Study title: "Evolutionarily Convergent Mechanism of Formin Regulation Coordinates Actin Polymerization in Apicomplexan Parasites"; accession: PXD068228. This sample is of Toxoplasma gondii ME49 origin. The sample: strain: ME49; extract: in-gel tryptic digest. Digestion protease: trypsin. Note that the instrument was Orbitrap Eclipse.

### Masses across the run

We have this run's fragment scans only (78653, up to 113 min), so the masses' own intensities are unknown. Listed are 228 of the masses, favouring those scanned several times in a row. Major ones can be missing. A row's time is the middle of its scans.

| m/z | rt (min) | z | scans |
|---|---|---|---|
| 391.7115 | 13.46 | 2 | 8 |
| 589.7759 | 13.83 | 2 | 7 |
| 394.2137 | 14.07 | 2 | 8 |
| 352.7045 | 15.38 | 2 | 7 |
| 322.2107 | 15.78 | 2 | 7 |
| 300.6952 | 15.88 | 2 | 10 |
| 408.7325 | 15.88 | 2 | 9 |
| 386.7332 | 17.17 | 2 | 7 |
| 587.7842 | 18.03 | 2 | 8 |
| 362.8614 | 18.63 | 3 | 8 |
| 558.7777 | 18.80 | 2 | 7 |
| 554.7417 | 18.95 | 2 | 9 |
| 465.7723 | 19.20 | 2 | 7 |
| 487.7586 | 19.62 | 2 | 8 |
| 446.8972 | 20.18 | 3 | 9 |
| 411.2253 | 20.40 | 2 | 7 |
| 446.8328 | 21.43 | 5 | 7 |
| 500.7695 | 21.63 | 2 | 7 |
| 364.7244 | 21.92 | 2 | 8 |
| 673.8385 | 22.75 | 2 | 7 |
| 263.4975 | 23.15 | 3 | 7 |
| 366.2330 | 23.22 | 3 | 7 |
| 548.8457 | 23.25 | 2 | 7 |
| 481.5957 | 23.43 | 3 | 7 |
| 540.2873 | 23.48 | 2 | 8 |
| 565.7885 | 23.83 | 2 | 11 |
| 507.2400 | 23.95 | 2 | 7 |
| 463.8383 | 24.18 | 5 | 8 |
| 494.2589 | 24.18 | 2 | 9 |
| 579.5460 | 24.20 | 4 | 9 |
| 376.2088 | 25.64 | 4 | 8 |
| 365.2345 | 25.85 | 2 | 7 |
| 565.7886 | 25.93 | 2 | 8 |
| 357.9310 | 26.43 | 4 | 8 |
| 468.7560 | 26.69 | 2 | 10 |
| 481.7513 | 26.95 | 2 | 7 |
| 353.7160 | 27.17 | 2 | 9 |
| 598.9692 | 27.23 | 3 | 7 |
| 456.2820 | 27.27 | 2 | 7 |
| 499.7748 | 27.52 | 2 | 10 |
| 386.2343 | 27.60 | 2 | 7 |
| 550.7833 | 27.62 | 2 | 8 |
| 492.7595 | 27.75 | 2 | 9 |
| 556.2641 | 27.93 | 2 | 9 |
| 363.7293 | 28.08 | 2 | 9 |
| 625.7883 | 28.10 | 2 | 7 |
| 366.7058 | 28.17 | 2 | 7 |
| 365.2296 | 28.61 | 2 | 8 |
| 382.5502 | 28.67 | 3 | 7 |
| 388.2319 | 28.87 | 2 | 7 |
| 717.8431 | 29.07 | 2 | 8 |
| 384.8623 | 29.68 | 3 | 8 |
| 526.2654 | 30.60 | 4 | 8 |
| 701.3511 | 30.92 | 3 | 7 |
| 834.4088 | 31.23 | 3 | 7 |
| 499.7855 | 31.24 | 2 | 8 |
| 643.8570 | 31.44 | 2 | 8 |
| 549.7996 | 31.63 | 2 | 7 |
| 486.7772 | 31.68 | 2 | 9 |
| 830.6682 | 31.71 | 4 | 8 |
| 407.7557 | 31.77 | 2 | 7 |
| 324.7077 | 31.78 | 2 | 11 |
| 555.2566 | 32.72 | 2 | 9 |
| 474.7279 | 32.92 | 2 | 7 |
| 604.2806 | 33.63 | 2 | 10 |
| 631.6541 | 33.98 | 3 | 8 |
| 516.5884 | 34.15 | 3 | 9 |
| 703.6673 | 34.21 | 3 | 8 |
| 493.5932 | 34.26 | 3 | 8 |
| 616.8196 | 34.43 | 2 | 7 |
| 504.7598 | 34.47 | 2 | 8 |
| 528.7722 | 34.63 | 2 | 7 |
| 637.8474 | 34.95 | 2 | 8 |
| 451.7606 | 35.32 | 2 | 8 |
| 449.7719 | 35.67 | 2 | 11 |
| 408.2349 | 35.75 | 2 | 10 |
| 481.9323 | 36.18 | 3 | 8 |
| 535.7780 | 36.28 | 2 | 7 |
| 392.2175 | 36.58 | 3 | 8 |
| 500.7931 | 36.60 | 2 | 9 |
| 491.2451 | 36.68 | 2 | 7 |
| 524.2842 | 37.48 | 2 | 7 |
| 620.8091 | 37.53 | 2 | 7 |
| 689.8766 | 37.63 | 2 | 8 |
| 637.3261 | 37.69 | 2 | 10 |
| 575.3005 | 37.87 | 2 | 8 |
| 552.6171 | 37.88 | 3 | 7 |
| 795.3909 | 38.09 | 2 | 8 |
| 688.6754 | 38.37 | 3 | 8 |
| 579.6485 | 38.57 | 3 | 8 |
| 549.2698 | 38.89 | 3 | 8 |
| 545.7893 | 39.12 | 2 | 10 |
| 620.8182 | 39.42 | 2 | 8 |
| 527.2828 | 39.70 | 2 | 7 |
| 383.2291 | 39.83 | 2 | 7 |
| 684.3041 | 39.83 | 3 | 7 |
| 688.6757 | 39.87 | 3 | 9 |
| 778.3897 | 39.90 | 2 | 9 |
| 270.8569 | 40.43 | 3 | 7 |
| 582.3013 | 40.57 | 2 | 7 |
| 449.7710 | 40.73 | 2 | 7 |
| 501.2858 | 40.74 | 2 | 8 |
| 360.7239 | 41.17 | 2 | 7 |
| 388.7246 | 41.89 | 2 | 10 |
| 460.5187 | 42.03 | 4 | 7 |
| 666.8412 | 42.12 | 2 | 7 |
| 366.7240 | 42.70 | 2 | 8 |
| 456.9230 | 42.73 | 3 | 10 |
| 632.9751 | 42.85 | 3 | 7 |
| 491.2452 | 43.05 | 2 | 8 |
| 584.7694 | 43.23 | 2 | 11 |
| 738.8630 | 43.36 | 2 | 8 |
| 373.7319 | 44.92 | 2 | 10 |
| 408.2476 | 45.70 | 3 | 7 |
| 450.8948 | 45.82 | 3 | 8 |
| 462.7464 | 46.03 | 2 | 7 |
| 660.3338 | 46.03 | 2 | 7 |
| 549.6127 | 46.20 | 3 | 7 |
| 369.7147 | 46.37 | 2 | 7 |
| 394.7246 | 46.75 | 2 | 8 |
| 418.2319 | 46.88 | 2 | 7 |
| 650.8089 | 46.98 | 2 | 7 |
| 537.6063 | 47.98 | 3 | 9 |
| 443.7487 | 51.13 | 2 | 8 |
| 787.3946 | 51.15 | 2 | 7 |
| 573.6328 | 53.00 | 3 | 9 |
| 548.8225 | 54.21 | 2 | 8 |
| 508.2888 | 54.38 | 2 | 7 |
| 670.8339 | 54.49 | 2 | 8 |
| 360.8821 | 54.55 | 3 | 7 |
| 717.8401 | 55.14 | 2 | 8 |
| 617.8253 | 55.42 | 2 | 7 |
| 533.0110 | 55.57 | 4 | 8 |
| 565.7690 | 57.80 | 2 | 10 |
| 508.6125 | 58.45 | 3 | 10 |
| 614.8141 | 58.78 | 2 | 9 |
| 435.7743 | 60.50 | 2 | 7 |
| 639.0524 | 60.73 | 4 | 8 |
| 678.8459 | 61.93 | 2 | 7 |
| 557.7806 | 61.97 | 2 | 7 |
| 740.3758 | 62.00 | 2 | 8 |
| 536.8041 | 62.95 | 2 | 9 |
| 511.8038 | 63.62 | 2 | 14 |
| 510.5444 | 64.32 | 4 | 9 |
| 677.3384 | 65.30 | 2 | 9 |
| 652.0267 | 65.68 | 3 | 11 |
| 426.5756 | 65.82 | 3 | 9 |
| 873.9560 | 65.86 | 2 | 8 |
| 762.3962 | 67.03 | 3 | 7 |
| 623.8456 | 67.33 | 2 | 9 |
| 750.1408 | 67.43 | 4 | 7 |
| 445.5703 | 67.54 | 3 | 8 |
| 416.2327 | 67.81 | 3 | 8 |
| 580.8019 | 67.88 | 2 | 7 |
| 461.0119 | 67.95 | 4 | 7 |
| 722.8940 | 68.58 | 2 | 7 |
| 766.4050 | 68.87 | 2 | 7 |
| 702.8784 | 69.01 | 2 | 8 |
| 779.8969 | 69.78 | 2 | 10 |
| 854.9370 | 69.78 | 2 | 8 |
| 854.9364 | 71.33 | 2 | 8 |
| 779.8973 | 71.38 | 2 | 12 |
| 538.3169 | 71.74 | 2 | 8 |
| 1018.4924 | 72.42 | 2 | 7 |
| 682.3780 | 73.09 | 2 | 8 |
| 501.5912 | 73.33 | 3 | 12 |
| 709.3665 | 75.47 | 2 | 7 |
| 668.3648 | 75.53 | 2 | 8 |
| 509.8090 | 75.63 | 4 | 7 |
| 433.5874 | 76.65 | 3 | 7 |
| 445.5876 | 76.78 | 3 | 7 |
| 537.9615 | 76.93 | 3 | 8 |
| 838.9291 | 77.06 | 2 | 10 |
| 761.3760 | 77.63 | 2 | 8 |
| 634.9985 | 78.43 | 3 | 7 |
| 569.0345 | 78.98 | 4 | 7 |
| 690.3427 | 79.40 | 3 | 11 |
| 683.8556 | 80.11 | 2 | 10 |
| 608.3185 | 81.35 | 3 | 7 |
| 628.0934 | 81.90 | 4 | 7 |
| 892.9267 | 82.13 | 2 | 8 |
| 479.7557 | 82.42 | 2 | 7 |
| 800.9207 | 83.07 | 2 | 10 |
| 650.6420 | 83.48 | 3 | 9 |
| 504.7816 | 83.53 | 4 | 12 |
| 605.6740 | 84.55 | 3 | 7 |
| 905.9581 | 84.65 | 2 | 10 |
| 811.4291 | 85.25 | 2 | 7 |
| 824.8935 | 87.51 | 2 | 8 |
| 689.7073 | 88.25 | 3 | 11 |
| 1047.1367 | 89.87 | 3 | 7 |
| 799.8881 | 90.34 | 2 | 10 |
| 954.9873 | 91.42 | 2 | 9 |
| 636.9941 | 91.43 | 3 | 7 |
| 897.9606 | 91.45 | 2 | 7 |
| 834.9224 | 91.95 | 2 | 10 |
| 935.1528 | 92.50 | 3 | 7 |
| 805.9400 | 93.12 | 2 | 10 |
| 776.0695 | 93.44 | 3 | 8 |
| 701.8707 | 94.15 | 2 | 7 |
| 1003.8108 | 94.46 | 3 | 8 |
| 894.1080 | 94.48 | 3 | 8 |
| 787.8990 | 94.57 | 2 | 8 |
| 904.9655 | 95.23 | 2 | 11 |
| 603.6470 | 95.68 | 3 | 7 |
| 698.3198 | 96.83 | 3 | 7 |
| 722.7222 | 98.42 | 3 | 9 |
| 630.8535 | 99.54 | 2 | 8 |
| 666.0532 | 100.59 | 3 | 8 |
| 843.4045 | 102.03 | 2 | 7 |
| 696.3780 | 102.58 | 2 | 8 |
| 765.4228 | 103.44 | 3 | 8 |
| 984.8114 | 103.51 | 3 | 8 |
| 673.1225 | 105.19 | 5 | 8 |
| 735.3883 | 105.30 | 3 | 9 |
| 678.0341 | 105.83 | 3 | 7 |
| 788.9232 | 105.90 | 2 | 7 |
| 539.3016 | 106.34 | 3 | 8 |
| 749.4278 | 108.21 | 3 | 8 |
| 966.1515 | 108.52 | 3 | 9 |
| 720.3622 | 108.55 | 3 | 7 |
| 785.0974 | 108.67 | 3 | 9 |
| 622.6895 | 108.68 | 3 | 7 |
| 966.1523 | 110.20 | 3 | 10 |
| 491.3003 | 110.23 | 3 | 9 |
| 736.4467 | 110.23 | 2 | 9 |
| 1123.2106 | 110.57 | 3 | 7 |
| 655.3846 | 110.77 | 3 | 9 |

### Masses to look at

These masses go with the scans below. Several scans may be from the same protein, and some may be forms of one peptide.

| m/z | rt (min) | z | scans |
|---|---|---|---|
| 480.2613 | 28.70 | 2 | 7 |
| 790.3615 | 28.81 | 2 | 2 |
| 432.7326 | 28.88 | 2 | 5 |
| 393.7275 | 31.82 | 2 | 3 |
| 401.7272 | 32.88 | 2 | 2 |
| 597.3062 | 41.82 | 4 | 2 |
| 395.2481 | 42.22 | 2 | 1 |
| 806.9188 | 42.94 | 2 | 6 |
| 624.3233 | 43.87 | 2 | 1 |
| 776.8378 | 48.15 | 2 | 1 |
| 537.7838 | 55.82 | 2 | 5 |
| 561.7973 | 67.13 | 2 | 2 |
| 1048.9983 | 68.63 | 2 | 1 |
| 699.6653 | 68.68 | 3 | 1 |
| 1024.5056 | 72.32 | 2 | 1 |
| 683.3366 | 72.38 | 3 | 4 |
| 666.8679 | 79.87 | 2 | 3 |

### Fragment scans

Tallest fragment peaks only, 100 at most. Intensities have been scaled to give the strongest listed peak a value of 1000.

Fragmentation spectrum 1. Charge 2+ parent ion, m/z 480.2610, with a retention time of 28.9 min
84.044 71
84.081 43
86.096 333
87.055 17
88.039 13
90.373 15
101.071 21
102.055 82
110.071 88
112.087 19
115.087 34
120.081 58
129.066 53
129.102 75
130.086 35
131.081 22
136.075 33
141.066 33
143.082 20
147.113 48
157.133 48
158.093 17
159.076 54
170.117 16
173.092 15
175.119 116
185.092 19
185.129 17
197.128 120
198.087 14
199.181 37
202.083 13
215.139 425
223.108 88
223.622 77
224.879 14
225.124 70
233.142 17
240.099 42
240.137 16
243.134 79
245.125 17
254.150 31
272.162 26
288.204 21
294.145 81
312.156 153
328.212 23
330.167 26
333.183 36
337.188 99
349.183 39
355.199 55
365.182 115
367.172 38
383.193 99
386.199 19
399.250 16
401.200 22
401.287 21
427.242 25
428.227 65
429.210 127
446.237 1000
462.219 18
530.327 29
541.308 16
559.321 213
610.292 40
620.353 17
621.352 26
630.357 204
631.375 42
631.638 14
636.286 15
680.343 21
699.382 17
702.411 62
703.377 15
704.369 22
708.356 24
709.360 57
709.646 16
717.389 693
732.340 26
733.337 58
Best hit: ELSALPSSR [0.99]
Assigned peaks: 84.044: imm(E-H2O), 86.096: imm(L/I), 102.055: a1, 112.087: imm(R-NH3), 131.081: int SA-CO, 141.066: int SA-H2O, 157.133: int AL-CO, 158.093: y1-NH3, 159.076: int SA, 175.119: y1, 185.092: int PS, 185.129: int AL, 215.139: a2, 223.622: y4^2+, 225.124: b2-H2O, 243.134: b2, 245.125: y2-NH3, 254.150: int LSA-H2O, 272.162: int LSA, 312.156: b3-H2O, 330.167: b3, 349.183: y3, 383.193: b4-H2O, 401.200: b4, 428.227: y4-H2O, 429.210: y4-NH3, 446.237: y4, 541.308: y5-H2O, 559.321: y5, 630.357: y6, 699.382: y7-H2O, 717.389: y7
Probably co-isolated: EQATEILR, charge 2, m/z 480.26; its peaks: 288.204: y2, 401.287: y3, 530.327: y4, 631.375: y5, 702.411: y6

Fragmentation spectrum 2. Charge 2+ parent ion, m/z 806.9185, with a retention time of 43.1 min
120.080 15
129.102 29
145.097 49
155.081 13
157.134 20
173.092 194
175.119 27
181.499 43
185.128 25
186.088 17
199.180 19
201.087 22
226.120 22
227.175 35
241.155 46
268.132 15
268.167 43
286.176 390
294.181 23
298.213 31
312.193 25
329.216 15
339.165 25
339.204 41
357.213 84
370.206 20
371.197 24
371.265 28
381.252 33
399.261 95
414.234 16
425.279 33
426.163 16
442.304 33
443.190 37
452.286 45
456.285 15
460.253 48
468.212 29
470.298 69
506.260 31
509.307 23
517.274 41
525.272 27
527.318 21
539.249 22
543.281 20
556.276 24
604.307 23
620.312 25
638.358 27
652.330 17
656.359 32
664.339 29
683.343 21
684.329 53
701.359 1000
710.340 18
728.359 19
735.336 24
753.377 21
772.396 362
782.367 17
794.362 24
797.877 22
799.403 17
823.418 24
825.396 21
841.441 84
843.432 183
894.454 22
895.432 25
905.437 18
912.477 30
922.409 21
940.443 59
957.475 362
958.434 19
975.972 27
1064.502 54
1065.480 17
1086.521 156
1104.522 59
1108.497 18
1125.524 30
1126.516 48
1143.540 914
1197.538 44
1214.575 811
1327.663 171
Best hit: TALLAGENAAPSGPSTR [0.99]
Assigned peaks: 145.097: a2, 155.081: b2-H2O, 157.134: int AL-CO, 173.092: b2, 175.119: y1, 185.128: int AL, 186.088: int NA, 199.180: int LL-CO, 227.175: int LL, 268.167: b3-H2O, 286.176: b3, 298.213: int ALL, 339.165: int PSGP, 371.265: a4, 381.252: b4-H2O, 399.261: b4, 442.304: a5, 452.286: b5-H2O, 460.253: y4, 470.298: b5, 509.307: b6-H2O, 517.274: y5, 527.318: b6, 604.307: y6, 638.358: b7-H2O, 656.359: b7, 664.339: y14^2+, 683.343: y7-H2O, 684.329: y7-NH3, 701.359: y7, 753.377: b8-NH3, 772.396: y8, 841.441: b9, 843.432: y9, 912.477: b10, 940.443: y10-NH3, 957.475: y10, 1086.521: y11, 1125.524: y12-H2O, 1126.516: y12-NH3, 1143.540: y12, 1214.575: y13, 1327.663: y14

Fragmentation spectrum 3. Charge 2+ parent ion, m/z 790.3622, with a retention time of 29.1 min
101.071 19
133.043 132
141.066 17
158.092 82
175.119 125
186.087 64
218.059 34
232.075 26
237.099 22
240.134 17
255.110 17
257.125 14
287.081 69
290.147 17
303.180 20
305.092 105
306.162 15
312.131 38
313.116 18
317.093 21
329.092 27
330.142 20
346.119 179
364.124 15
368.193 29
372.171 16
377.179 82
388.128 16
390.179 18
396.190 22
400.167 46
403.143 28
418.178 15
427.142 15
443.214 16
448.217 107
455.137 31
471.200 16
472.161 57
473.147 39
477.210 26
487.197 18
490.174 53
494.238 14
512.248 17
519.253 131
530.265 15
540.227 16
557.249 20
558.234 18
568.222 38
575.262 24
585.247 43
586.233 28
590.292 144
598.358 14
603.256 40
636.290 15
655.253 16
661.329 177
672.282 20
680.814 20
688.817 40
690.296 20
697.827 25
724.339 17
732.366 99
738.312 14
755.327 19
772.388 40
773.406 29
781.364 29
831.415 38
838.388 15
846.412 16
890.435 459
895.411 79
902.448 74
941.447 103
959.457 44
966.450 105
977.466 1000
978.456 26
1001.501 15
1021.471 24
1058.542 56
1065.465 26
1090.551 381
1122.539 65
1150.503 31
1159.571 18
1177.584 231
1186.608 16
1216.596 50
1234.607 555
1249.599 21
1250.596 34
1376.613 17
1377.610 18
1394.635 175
Best hit: NAC(cam)GSLSTGAAAAASDR [0.99]
Assigned peaks: 133.043: imm(C(cam)), 158.092: a2, 175.119: y1, 186.087: b2, 218.059: int C(cam)G, 232.075: int AC(cam), 287.081: int C(cam)GS-H2O, 290.147: y2, 305.092: int C(cam)GS, 329.092: b3-NH3, 346.119: b3, 377.179: y3, 403.143: b4, 418.178: int C(cam)GSL, 448.217: y4, 472.161: b5-H2O, 473.147: b5-NH3, 490.174: b5, 519.253: y5, 575.262: a6, 585.247: b6-H2O, 586.233: b6-NH3, 590.292: y6, 603.256: b6, 661.329: y7, 672.282: b7-H2O, 688.817: y15-H2O^2+, 690.296: b7, 697.827: y15^2+, 724.339: y16-H2O^2+, 732.366: y8, 781.364: precursor-H2O^2+, 890.435: y10, 959.457: y11-H2O, 977.466: y11, 1090.551: y12, 1159.571: y13-H2O, 1177.584: y13, 1216.596: y14-H2O, 1234.607: y14, 1377.610: y15-NH3, 1394.635: y15

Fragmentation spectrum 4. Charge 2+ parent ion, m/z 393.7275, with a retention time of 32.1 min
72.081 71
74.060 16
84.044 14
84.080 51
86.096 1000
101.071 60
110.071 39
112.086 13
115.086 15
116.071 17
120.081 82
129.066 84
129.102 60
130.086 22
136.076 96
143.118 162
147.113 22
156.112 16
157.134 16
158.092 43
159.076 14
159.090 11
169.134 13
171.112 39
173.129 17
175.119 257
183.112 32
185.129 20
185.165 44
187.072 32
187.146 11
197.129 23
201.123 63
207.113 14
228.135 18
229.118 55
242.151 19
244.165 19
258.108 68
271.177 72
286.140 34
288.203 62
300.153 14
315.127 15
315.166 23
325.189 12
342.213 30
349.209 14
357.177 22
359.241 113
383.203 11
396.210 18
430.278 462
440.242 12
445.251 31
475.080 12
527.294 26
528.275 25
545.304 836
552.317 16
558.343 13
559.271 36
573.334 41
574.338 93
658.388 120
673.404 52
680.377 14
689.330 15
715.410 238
Best hit: AGLDAALR [0.99]
Assigned peaks: 86.096: imm(L/I), 101.071: a2, 112.086: imm(R-NH3), 129.066: b2, 143.118: int GL-CO, 157.134: int AL-CO, 158.092: y1-NH3, 159.076: int DA-CO, 171.112: int GL, 175.119: y1, 185.129: int AL, 187.072: int DA, 201.123: int LD-CO, 229.118: int LD, 242.151: b3, 258.108: int DAA, 271.177: y2-NH3, 286.140: int GLD, 288.203: y2, 300.153: int LDA, 342.213: y3-NH3, 357.177: b4, 359.241: y3, 430.278: y4, 527.294: y5-H2O, 528.275: y5-NH3, 545.304: y5, 658.388: y6, 715.410: y7

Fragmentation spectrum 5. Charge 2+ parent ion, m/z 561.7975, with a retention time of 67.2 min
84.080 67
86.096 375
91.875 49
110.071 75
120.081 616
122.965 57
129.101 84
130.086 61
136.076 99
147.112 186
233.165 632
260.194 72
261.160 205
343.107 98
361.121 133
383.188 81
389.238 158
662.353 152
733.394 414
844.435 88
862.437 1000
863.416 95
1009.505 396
Best hit: LFEAC(cam)ILEK [0.99]
Assigned peaks: 84.080: imm(K-NH3), 86.096: imm(L/I), 120.081: imm(F), 129.101: y1-H2O, 130.086: y1-NH3, 147.112: y1, 233.165: a2, 261.160: b2, 389.238: y3, 662.353: y5, 733.394: y6, 862.437: y7, 1009.505: y8

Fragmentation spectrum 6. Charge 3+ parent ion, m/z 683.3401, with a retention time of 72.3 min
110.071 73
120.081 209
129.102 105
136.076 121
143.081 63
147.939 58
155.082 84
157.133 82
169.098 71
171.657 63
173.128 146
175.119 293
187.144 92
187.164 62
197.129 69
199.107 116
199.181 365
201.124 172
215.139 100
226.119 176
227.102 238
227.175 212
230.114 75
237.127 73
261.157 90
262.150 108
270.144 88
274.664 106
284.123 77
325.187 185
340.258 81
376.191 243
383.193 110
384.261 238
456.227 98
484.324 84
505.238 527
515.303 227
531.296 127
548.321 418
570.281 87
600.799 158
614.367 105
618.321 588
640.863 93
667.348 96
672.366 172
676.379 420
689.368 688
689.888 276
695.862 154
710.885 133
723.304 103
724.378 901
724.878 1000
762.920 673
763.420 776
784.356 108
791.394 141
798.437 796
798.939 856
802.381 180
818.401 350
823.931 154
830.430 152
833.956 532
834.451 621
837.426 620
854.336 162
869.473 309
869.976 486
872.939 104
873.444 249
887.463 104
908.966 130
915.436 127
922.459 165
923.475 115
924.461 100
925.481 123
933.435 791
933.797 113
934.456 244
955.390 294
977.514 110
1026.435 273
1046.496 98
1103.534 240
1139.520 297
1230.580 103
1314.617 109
Best hit: LSPATYTGGPGLDEALENSR [0.90]
Assigned peaks: 136.076: imm(Y), 173.128: a2, 175.119: y1, 201.124: b2, 262.150: y2, 270.144: int PAT, 325.187: int GPGL, 376.191: y3, 383.193: int PGLD, 505.238: y4, 600.799: y11^2+, 618.321: y5, 689.368: y6, 791.394: b8, 818.401: y7, 915.436: y18-H2O^2+, 933.435: y8, 1046.496: y9, 1103.534: y10, 1230.580: b13, 1314.617: y13

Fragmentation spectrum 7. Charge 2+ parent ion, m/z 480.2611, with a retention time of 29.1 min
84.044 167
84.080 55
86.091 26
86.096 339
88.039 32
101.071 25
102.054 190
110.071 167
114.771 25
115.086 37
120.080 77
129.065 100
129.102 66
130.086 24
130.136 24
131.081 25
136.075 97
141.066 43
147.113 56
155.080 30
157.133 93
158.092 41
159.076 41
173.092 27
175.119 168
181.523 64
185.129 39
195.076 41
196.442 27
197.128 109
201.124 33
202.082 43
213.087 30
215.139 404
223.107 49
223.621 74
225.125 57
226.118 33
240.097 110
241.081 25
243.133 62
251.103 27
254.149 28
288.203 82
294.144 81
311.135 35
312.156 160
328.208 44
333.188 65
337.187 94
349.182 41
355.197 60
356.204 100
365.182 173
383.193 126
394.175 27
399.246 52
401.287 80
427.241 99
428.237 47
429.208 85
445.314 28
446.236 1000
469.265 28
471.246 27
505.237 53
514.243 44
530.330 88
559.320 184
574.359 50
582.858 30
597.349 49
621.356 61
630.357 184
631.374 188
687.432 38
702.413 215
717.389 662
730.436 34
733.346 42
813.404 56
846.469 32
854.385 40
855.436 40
Same precursor as scan 1 and at about the same time. The peaks in common include scan 1's b2, y1, y3, y4, y4^2+, y5, y6 and y7.
Best hit: ELSALPSSR [0.99]
Assigned peaks: 84.044: imm(E-H2O), 86.096: imm(L/I), 102.054: a1, 131.081: int SA-CO, 141.066: int SA-H2O, 157.133: int AL-CO, 158.092: y1-NH3, 159.076: int SA, 175.119: y1, 185.129: int AL, 201.124: int LS, 215.139: a2, 223.621: y4^2+, 225.125: b2-H2O, 243.133: b2, 312.156: b3-H2O, 349.182: y3, 383.193: b4-H2O, 429.208: y4-NH3, 446.236: y4, 559.320: y5, 630.357: y6, 717.389: y7
Probably co-isolated: EQATEILR, charge 2, m/z 480.26; its peaks: 288.203: y2, 401.287: y3, 530.330: y4, 631.374: y5, 702.413: y6

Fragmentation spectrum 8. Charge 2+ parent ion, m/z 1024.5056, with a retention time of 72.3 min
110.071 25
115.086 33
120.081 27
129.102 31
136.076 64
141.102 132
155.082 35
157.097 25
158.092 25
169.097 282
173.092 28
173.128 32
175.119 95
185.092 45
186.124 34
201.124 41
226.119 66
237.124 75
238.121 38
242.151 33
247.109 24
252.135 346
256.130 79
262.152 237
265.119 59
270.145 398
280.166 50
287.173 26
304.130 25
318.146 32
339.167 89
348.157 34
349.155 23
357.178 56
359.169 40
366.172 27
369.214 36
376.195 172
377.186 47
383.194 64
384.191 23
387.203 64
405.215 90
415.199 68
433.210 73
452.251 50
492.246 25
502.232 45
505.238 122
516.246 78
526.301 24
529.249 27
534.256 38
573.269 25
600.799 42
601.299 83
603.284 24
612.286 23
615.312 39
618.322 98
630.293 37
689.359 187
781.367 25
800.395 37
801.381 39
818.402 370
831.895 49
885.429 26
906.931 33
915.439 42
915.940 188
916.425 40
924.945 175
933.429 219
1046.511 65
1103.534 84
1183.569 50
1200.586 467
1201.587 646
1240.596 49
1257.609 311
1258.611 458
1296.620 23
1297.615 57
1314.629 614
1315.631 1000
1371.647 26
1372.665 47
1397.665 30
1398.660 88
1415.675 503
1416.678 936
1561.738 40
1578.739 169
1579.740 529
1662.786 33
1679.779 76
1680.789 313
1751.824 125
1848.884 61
The same neutral mass as scan 6, at another charge and at about the same time. Shared peaks include scan 6's y5, y6, y7, y8, y9, y10, y11^2+ and y13.
Best hit: LSPATYTGGPGLDEALENSR [0.99]
Assigned peaks: 136.076: imm(Y), 141.102: int PA-CO, 155.082: int GP, 157.097: int SP-CO, 158.092: y1-NH3, 169.097: int PA, 173.092: int AT, 173.128: a2, 175.119: y1, 185.092: int SP, 201.124: b2, 237.124: int TY-CO, 238.121: int SPA-H2O, 247.109: int TY-H2O, 252.135: int PAT-H2O, 256.130: int SPA, 262.152: y2, 265.119: int TY, 270.145: int PAT, 280.166: b3-H2O, 339.167: int LEN-H2O, 357.178: int LEN, 359.169: y3-NH3, 369.214: b4, 376.195: y3, 383.194: int PGLD, 433.210: int PATY, 452.251: b5-H2O, 505.238: y4, 534.256: int PATYT, 600.799: y11^2+, 601.299: y5-NH3, 615.312: b6-H2O, 618.322: y5, 689.359: y6, 781.367: y15-NH3^2+, 800.395: y7-H2O, 801.381: y7-NH3, 818.402: y7, 915.439: y18-H2O^2+, 933.429: y8, 1046.511: y9, 1103.534: y10, 1183.569: y11-NH3, 1200.586: y11, 1201.587: y11 M+1, 1257.609: y12, 1258.611: y12 M+1, 1296.620: y13-H2O, 1297.615: y13-NH3, 1314.629: y13, 1397.665: y14-H2O, 1398.660: y14-NH3, 1415.675: y14, 1578.739: y15, 1679.779: y16

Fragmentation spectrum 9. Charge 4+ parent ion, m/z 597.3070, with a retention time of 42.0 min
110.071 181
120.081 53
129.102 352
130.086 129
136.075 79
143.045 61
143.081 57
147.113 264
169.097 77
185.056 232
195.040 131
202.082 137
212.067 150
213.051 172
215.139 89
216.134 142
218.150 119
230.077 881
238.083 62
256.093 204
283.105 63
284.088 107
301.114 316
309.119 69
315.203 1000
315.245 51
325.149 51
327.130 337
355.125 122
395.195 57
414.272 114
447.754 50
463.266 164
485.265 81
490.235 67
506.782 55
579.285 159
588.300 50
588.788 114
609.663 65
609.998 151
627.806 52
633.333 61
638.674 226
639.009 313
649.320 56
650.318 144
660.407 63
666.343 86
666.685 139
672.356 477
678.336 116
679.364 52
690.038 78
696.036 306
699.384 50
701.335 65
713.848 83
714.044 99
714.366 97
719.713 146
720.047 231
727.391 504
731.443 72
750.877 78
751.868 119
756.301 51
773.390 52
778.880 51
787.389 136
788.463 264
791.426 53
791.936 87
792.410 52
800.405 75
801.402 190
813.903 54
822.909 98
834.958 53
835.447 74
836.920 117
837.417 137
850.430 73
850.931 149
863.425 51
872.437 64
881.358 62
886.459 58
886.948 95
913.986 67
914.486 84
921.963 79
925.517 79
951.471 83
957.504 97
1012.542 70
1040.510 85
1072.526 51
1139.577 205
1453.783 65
Best hit: DNAATSGTSKPSGSLSHGAFVVPAK [0.99]
Assigned peaks: 110.071: imm(H), 120.081: imm(F), 129.102: y1-H2O, 130.086: y1-NH3, 143.081: int AA, 147.113: y1, 169.097: int PA, 202.082: a2, 212.067: b2-H2O, 213.051: b2-NH3, 216.134: int SK, 218.150: y2, 230.077: b2, 283.105: b3-H2O, 284.088: b3-NH3, 301.114: b3, 315.203: y3, 355.125: b4-NH3, 414.272: y4, 463.266: y9^2+, 485.265: y15^3+, 506.782: y10^2+, 609.663: y19^3+, 638.674: y20^3+, 639.009: y20^3+ M+1, 660.407: y6, 672.356: y21^3+, 696.036: y22^3+, 719.713: y23^3+, 720.047: y23^3+ M+1, 727.391: y15^2+, 731.443: y7, 788.463: y8, 834.958: y17^2+, 913.986: y19^2+, 914.486: y19^2+ M+1, 925.517: y9, 957.504: y20^2+, 1453.783: y15

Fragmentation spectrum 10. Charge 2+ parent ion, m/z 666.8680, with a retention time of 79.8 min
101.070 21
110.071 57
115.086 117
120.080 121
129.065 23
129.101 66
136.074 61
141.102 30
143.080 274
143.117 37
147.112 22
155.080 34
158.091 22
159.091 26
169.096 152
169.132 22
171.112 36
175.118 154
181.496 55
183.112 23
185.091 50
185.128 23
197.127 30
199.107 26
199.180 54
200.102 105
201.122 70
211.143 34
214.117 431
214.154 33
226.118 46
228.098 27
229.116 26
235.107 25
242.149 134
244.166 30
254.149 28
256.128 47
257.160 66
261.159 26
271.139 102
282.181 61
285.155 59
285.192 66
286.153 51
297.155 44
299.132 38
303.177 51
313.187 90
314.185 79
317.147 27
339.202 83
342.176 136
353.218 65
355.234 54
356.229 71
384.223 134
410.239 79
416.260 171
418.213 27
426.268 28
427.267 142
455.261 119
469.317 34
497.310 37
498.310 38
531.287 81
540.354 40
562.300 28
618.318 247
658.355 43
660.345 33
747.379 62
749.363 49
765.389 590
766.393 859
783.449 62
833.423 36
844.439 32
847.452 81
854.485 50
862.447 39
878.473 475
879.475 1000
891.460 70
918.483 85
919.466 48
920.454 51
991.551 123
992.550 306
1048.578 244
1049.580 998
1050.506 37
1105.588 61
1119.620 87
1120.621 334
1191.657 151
Best hit: AAAAGLLFSDLQR [0.99]
Assigned peaks: 101.070: imm(Q), 115.086: a2, 120.080: imm(F), 143.080: b2, 158.091: y1-NH3, 175.118: y1, 200.102: int AAG, 214.117: b3, 242.149: int AGL, 257.160: a4, 271.139: int AAAG, 285.155: b4, 286.153: y2-NH3, 303.177: y2, 313.187: int AAGL, 342.176: b5, 355.234: int AGLL, 416.260: y3, 427.267: a6, 455.261: b6, 531.287: y4, 618.318: y5, 658.355: precursor-NH3^2+, 747.379: y6-H2O, 765.389: y6, 878.473: y7, 991.551: y8, 1048.578: y9, 1119.620: y10

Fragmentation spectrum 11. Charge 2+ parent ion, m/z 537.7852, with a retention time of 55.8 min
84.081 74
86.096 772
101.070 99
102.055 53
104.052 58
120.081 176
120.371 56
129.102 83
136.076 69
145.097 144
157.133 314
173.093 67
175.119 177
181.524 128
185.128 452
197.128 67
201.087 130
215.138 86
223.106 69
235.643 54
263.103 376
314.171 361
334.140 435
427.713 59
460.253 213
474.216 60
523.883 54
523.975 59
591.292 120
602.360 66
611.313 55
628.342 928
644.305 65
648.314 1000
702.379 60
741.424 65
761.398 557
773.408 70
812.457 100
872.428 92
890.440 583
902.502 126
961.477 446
Best hit: IAEIGMGLDR [0.99]
Assigned peaks: 86.096: imm(L/I), 102.055: imm(E), 104.052: imm(M), 157.133: a2, 173.093: int AE-CO, 175.119: y1, 185.128: b2, 201.087: int AE, 314.171: b3, 460.253: y4, 591.292: y5, 648.314: y6, 761.398: y7, 872.428: y8-H2O, 890.440: y8, 961.477: y9
Probably co-isolated: FDALPGVEAR, charge 2, m/z 537.78; its peaks: 263.103: b2, 334.140: b3, 628.342: y6, 741.424: y7, 812.457: y8

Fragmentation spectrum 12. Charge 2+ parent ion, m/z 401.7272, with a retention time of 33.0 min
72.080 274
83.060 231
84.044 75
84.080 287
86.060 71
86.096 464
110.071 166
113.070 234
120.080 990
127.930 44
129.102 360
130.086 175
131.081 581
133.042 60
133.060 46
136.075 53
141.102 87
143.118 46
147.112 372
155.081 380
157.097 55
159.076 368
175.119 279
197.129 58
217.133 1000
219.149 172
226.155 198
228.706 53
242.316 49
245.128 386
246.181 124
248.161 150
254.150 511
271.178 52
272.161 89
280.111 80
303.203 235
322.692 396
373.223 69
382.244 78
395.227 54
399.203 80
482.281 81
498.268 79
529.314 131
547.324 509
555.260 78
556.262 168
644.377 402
Best hit: ASPFPGVK [0.99]
Assigned peaks: 72.080: imm(V), 84.080: imm(K-NH3), 120.080: imm(F), 129.102: y1-H2O, 130.086: y1-NH3, 131.081: a2, 147.112: y1, 155.081: int PG, 157.097: int GV, 159.076: b2, 217.133: int PF-CO, 245.128: int PF, 246.181: y2, 254.150: int PGV, 303.203: y3, 322.692: y6^2+, 382.244: y4-H2O, 399.203: int PFPG, 498.268: int PFPGV, 547.324: y5, 644.377: y6

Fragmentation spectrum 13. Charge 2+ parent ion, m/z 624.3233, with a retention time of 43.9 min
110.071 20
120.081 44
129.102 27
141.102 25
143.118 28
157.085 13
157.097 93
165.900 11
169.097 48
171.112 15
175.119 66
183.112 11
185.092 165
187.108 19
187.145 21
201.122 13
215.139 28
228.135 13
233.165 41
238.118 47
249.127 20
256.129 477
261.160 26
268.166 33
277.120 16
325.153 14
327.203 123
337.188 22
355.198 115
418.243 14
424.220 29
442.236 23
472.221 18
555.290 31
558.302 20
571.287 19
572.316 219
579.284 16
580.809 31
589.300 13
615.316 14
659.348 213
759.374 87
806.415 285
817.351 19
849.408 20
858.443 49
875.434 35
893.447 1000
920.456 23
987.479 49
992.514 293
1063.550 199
Best hit: SPAVSFSPGGSVR [0.99]
Assigned peaks: 120.081: imm(F), 141.102: int PA-CO, 143.118: int AV-CO, 157.097: a2, 169.097: int PA, 171.112: int AV, 175.119: y1, 185.092: b2, 187.108: int VS, 228.135: a3, 238.118: b3-H2O, 256.129: b3, 268.166: int PAV, 327.203: a4, 337.188: b4-H2O, 355.198: b4, 418.243: y4, 424.220: b5-H2O, 555.290: y6-NH3, 571.287: b6-H2O, 572.316: y6, 580.809: y12^2+, 589.300: b6, 615.316: precursor-H2O^2+, 659.348: y7, 806.415: y8, 875.434: y9-H2O, 893.447: y9, 992.514: y10, 1063.550: y11

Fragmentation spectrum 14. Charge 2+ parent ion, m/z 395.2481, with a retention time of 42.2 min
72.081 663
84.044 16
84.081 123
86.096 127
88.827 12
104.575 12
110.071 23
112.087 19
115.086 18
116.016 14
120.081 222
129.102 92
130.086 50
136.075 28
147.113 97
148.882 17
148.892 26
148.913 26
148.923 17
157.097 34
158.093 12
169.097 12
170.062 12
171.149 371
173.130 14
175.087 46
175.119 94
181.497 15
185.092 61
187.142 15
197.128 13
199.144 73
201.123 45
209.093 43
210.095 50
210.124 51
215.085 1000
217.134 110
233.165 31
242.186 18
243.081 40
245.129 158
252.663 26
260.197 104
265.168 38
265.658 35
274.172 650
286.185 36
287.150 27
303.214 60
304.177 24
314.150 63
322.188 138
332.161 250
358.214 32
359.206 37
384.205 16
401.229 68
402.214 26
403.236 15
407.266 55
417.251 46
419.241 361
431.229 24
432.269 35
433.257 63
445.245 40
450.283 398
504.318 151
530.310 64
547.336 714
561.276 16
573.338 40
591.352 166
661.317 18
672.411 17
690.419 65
Best hit: VVSPFIK [0.99]
Assigned peaks: 72.081: imm(V), 84.081: imm(K-NH3), 86.096: imm(L/I), 120.081: imm(F), 129.102: y1-H2O, 130.086: y1-NH3, 147.113: y1, 171.149: a2, 199.144: b2, 242.186: y2-H2O, 252.663: y4^2+, 260.197: y2, 314.150: int SPF-H2O, 332.161: int SPF, 358.214: int PFI, 407.266: y3, 431.229: int VSPF, 445.245: int SPFI, 504.318: y4, 573.338: y5-H2O, 591.352: y5, 672.411: y6-H2O, 690.419: y6

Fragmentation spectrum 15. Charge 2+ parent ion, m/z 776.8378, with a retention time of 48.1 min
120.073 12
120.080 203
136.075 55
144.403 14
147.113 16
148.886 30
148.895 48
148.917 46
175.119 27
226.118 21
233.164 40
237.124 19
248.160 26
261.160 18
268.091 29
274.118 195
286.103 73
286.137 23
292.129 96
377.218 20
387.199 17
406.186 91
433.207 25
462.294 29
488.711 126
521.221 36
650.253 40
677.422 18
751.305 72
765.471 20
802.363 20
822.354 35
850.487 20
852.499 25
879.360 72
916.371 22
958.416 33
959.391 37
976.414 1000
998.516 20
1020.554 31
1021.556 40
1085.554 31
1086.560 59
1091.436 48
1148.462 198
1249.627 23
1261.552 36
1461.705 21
Best hit: GSFLGDPGATEDAC(cam)R [0.99]
Assigned peaks: 120.080: imm(F), 175.119: y1, 226.118: int PGA, 233.164: int FL-CO, 261.160: int FL, 274.118: b3-H2O, 286.137: int LGD, 292.129: b3, 387.199: b4-H2O, 406.186: y3, 433.207: int FLGD, 488.711: y9^2+, 521.221: y4, 650.253: y5, 751.305: y6, 802.363: b9, 879.360: y8, 958.416: y9-H2O, 959.391: y9-NH3, 976.414: y9, 1091.436: y10, 1148.462: y11, 1261.552: y12

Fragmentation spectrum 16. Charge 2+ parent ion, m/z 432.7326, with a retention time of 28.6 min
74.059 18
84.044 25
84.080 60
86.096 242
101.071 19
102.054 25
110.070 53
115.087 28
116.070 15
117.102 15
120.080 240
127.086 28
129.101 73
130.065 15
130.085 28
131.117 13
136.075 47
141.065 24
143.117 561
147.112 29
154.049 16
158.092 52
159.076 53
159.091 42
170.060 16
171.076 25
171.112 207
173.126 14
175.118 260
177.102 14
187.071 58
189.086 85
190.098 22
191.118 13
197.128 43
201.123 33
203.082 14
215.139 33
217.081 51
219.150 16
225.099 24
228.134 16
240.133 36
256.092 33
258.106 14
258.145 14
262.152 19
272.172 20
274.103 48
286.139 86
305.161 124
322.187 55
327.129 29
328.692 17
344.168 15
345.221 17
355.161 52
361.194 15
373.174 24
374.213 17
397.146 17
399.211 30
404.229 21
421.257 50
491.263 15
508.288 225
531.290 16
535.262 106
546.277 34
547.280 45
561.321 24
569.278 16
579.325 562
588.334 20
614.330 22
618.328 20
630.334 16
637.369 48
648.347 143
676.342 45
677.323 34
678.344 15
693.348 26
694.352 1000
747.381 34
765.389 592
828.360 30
Best hit: VADASVFR [0.99]
Assigned peaks: 120.080: imm(F), 141.065: int AS-H2O, 143.117: a2, 158.092: y1-NH3, 159.076: int AS, 171.112: b2, 175.118: y1, 187.071: int AD, 256.092: int DAS-H2O, 258.145: a3, 274.103: int DAS, 286.139: b3, 305.161: y2-NH3, 322.187: y2, 373.174: int DASV, 404.229: y3-NH3, 421.257: y3, 491.263: y4-NH3, 508.288: y4, 579.325: y5, 676.342: y6-H2O, 677.323: y6-NH3, 694.352: y6, 747.381: y7-H2O, 765.389: y7

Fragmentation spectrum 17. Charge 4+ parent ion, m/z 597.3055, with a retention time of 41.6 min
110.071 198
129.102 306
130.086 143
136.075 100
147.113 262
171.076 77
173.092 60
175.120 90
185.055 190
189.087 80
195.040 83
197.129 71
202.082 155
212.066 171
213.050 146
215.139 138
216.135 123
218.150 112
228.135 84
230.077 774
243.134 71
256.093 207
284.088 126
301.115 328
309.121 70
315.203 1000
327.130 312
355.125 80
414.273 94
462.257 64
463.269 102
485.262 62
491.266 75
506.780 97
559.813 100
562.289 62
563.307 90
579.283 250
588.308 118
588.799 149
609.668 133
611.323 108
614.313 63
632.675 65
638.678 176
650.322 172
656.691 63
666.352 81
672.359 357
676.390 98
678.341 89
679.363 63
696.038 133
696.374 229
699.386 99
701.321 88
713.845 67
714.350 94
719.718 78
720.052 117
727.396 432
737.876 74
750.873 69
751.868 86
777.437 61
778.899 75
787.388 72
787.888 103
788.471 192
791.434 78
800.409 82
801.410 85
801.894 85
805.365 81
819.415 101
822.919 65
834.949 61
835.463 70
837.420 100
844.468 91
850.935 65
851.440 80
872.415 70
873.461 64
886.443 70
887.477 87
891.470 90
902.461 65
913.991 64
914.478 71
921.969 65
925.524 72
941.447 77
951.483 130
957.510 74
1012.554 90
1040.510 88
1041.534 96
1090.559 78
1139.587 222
Same precursor as scan 9 and at about the same time. Recurring here: scan 9's y17^2+, y19^2+, y19^3+, y20^2+, y20^3+, y21^3+, y22^3+ and y23^3+.
Best hit: DNAATSGTSKPSGSLSHGAFVVPAK [0.99]
Assigned peaks: 110.071: imm(H), 129.102: y1-H2O, 130.086: y1-NH3, 147.113: y1, 171.076: int TS-H2O, 173.092: int AT, 189.087: int TS, 197.129: int VP, 202.082: a2, 212.066: b2-H2O, 213.050: b2-NH3, 216.135: int SK, 218.150: y2, 230.077: b2, 284.088: b3-NH3, 301.115: b3, 315.203: y3, 355.125: b4-NH3, 414.273: y4, 463.269: y9^2+, 485.262: y15^3+, 506.780: y10^2+, 609.668: y19^3+, 638.678: y20^3+, 672.359: y21^3+, 696.038: y22^3+, 696.374: y22^3+ M+1, 719.718: y23^3+, 720.052: y23^3+ M+1, 727.396: y15^2+, 788.471: y8, 791.434: y16^2+, 834.949: y17^2+, 913.991: y19^2+, 925.524: y9, 957.510: y20^2+, 1012.554: y10

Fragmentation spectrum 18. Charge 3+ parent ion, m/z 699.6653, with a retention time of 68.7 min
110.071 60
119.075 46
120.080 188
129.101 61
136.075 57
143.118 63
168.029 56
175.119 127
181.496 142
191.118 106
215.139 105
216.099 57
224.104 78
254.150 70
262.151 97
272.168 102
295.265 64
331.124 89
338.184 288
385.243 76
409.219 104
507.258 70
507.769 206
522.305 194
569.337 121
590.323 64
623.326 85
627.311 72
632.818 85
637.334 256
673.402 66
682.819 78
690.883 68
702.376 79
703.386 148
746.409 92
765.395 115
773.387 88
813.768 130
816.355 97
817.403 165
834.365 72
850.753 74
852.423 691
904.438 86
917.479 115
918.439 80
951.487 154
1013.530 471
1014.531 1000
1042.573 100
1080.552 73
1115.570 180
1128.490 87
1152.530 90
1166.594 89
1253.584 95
Best hit: GSGSSSGGLGSPSGAVSQDIFSR [0.90]
Assigned peaks: 120.080: imm(F), 175.119: y1, 216.099: int SGA, 262.151: y2, 331.124: int SQD, 409.219: y3, 522.305: y4, 623.326: y12-H2O^2+, 637.334: y5, 765.395: y6, 816.355: b11-H2O, 834.365: b11, 852.423: y7, 951.487: y8, 1128.490: b15-H2O, 1166.594: y11
Probably co-isolated: LGLTPVDETSIPR, charge 2, m/z 699.39; its peaks: 385.243: b4, 702.376: y6, 817.403: y7, 1013.530: y9

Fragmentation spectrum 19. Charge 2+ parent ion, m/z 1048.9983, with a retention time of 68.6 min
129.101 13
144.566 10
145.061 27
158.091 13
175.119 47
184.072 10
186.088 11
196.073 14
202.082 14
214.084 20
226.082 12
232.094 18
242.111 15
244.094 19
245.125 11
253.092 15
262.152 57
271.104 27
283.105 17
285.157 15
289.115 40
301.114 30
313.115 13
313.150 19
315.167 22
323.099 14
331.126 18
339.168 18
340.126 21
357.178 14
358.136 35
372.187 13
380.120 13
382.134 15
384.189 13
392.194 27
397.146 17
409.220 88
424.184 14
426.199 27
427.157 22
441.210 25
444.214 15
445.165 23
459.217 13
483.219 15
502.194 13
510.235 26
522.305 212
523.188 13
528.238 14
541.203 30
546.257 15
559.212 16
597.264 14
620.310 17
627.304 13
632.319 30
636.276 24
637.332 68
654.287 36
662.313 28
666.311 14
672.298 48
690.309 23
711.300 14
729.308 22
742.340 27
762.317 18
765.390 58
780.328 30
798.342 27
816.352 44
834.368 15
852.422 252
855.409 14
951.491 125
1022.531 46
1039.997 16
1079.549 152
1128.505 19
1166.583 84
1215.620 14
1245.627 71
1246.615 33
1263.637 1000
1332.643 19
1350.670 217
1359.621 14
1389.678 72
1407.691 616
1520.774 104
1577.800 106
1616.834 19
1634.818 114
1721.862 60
Same neutral mass as scan 18, at another charge and at about the same time. The peaks in common include scan 18's y2, y3, y4, y5, y6, y7, y8 and y11.
Best hit: GSGSSSGGLGSPSGAVSQDIFSR [0.99]
Assigned peaks: 145.061: b2, 158.091: y1-NH3, 175.119: y1, 184.072: b3-H2O, 202.082: b3, 214.084: int SGS-H2O, 232.094: int SGS, 244.094: int QD, 245.125: y2-NH3, 262.152: y2, 271.104: b4-H2O, 285.157: int GGLG, 289.115: b4, 313.115: int SQD-H2O, 313.150: int PSGA, 315.167: int VSQ, 331.126: int SQD, 357.178: int QDI, 358.136: b5-H2O, 392.194: y3-NH3, 409.220: y3, 445.165: b6-H2O, 502.194: b7-H2O, 522.305: y4, 559.212: b8-H2O, 620.310: y5-NH3, 632.319: y12^2+, 637.332: y5, 662.313: a9, 672.298: b9-H2O, 690.309: b9, 765.390: y6, 816.352: b11-H2O, 834.368: b11, 852.422: y7, 951.491: y8, 1022.531: y9, 1039.997: precursor-H2O^2+, 1079.549: y10, 1166.583: y11, 1245.627: y12-H2O, 1246.615: y12-NH3, 1263.637: y12, 1350.670: y13, 1389.678: y14-H2O, 1407.691: y14, 1520.774: y15, 1577.800: y16, 1634.818: y17, 1721.862: y18

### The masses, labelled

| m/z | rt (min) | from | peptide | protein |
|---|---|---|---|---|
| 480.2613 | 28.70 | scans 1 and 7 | ELSALPSSR | AP2VIII7 |
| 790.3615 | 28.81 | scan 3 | NAC(cam)GSLSTGAAAAASDR | AP2VIII7 |
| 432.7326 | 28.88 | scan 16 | VADASVFR | AP2VIII7 |
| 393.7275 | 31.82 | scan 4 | AGLDAALR | AP2VIII7 |
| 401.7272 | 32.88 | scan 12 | ASPFPGVK | AP2VIII7 |
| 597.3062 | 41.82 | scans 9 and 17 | DNAATSGTSKPSGSLSHGAFVVPAK | AP2VIII7 |
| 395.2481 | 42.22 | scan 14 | VVSPFIK | AP2VIII7 |
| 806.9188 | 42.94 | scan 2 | TALLAGENAAPSGPSTR | AP2VIII7 |
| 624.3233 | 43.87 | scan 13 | SPAVSFSPGGSVR | AP2VIII7 |
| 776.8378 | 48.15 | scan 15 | GSFLGDPGATEDAC(cam)R | AP2VIII7 |
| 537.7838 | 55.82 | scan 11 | IAEIGMGLDR | AP2VIII7 |
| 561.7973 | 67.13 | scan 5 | LFEAC(cam)ILEK | AP2VIII7 |
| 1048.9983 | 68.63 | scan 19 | GSGSSSGGLGSPSGAVSQDIFSR | AP2VIII7 |
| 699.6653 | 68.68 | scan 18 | GSGSSSGGLGSPSGAVSQDIFSR | AP2VIII7 |
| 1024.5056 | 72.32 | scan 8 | LSPATYTGGPGLDEALENSR | AP2VIII7 |
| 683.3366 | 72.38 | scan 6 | LSPATYTGGPGLDEALENSR | AP2VIII7 |
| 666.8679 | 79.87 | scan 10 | AAAAGLLFSDLQR | AP2VIII7 |

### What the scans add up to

- Scans 1, 2, 3, 4, 5, 6, 7, 8, 9, 10, 11, 12, 13, 14, 15, 16, 17, 18 and 19: 15 peptides of AP2 domain transcription factor AP2VIII-7 (AP2VIII7, S8F0Y8). These scans cover residues 86-94, 229-253, 308-341, 367-374, 475-543, 570-577, 719-728, 735-749 and 819-842 of its 870 residues.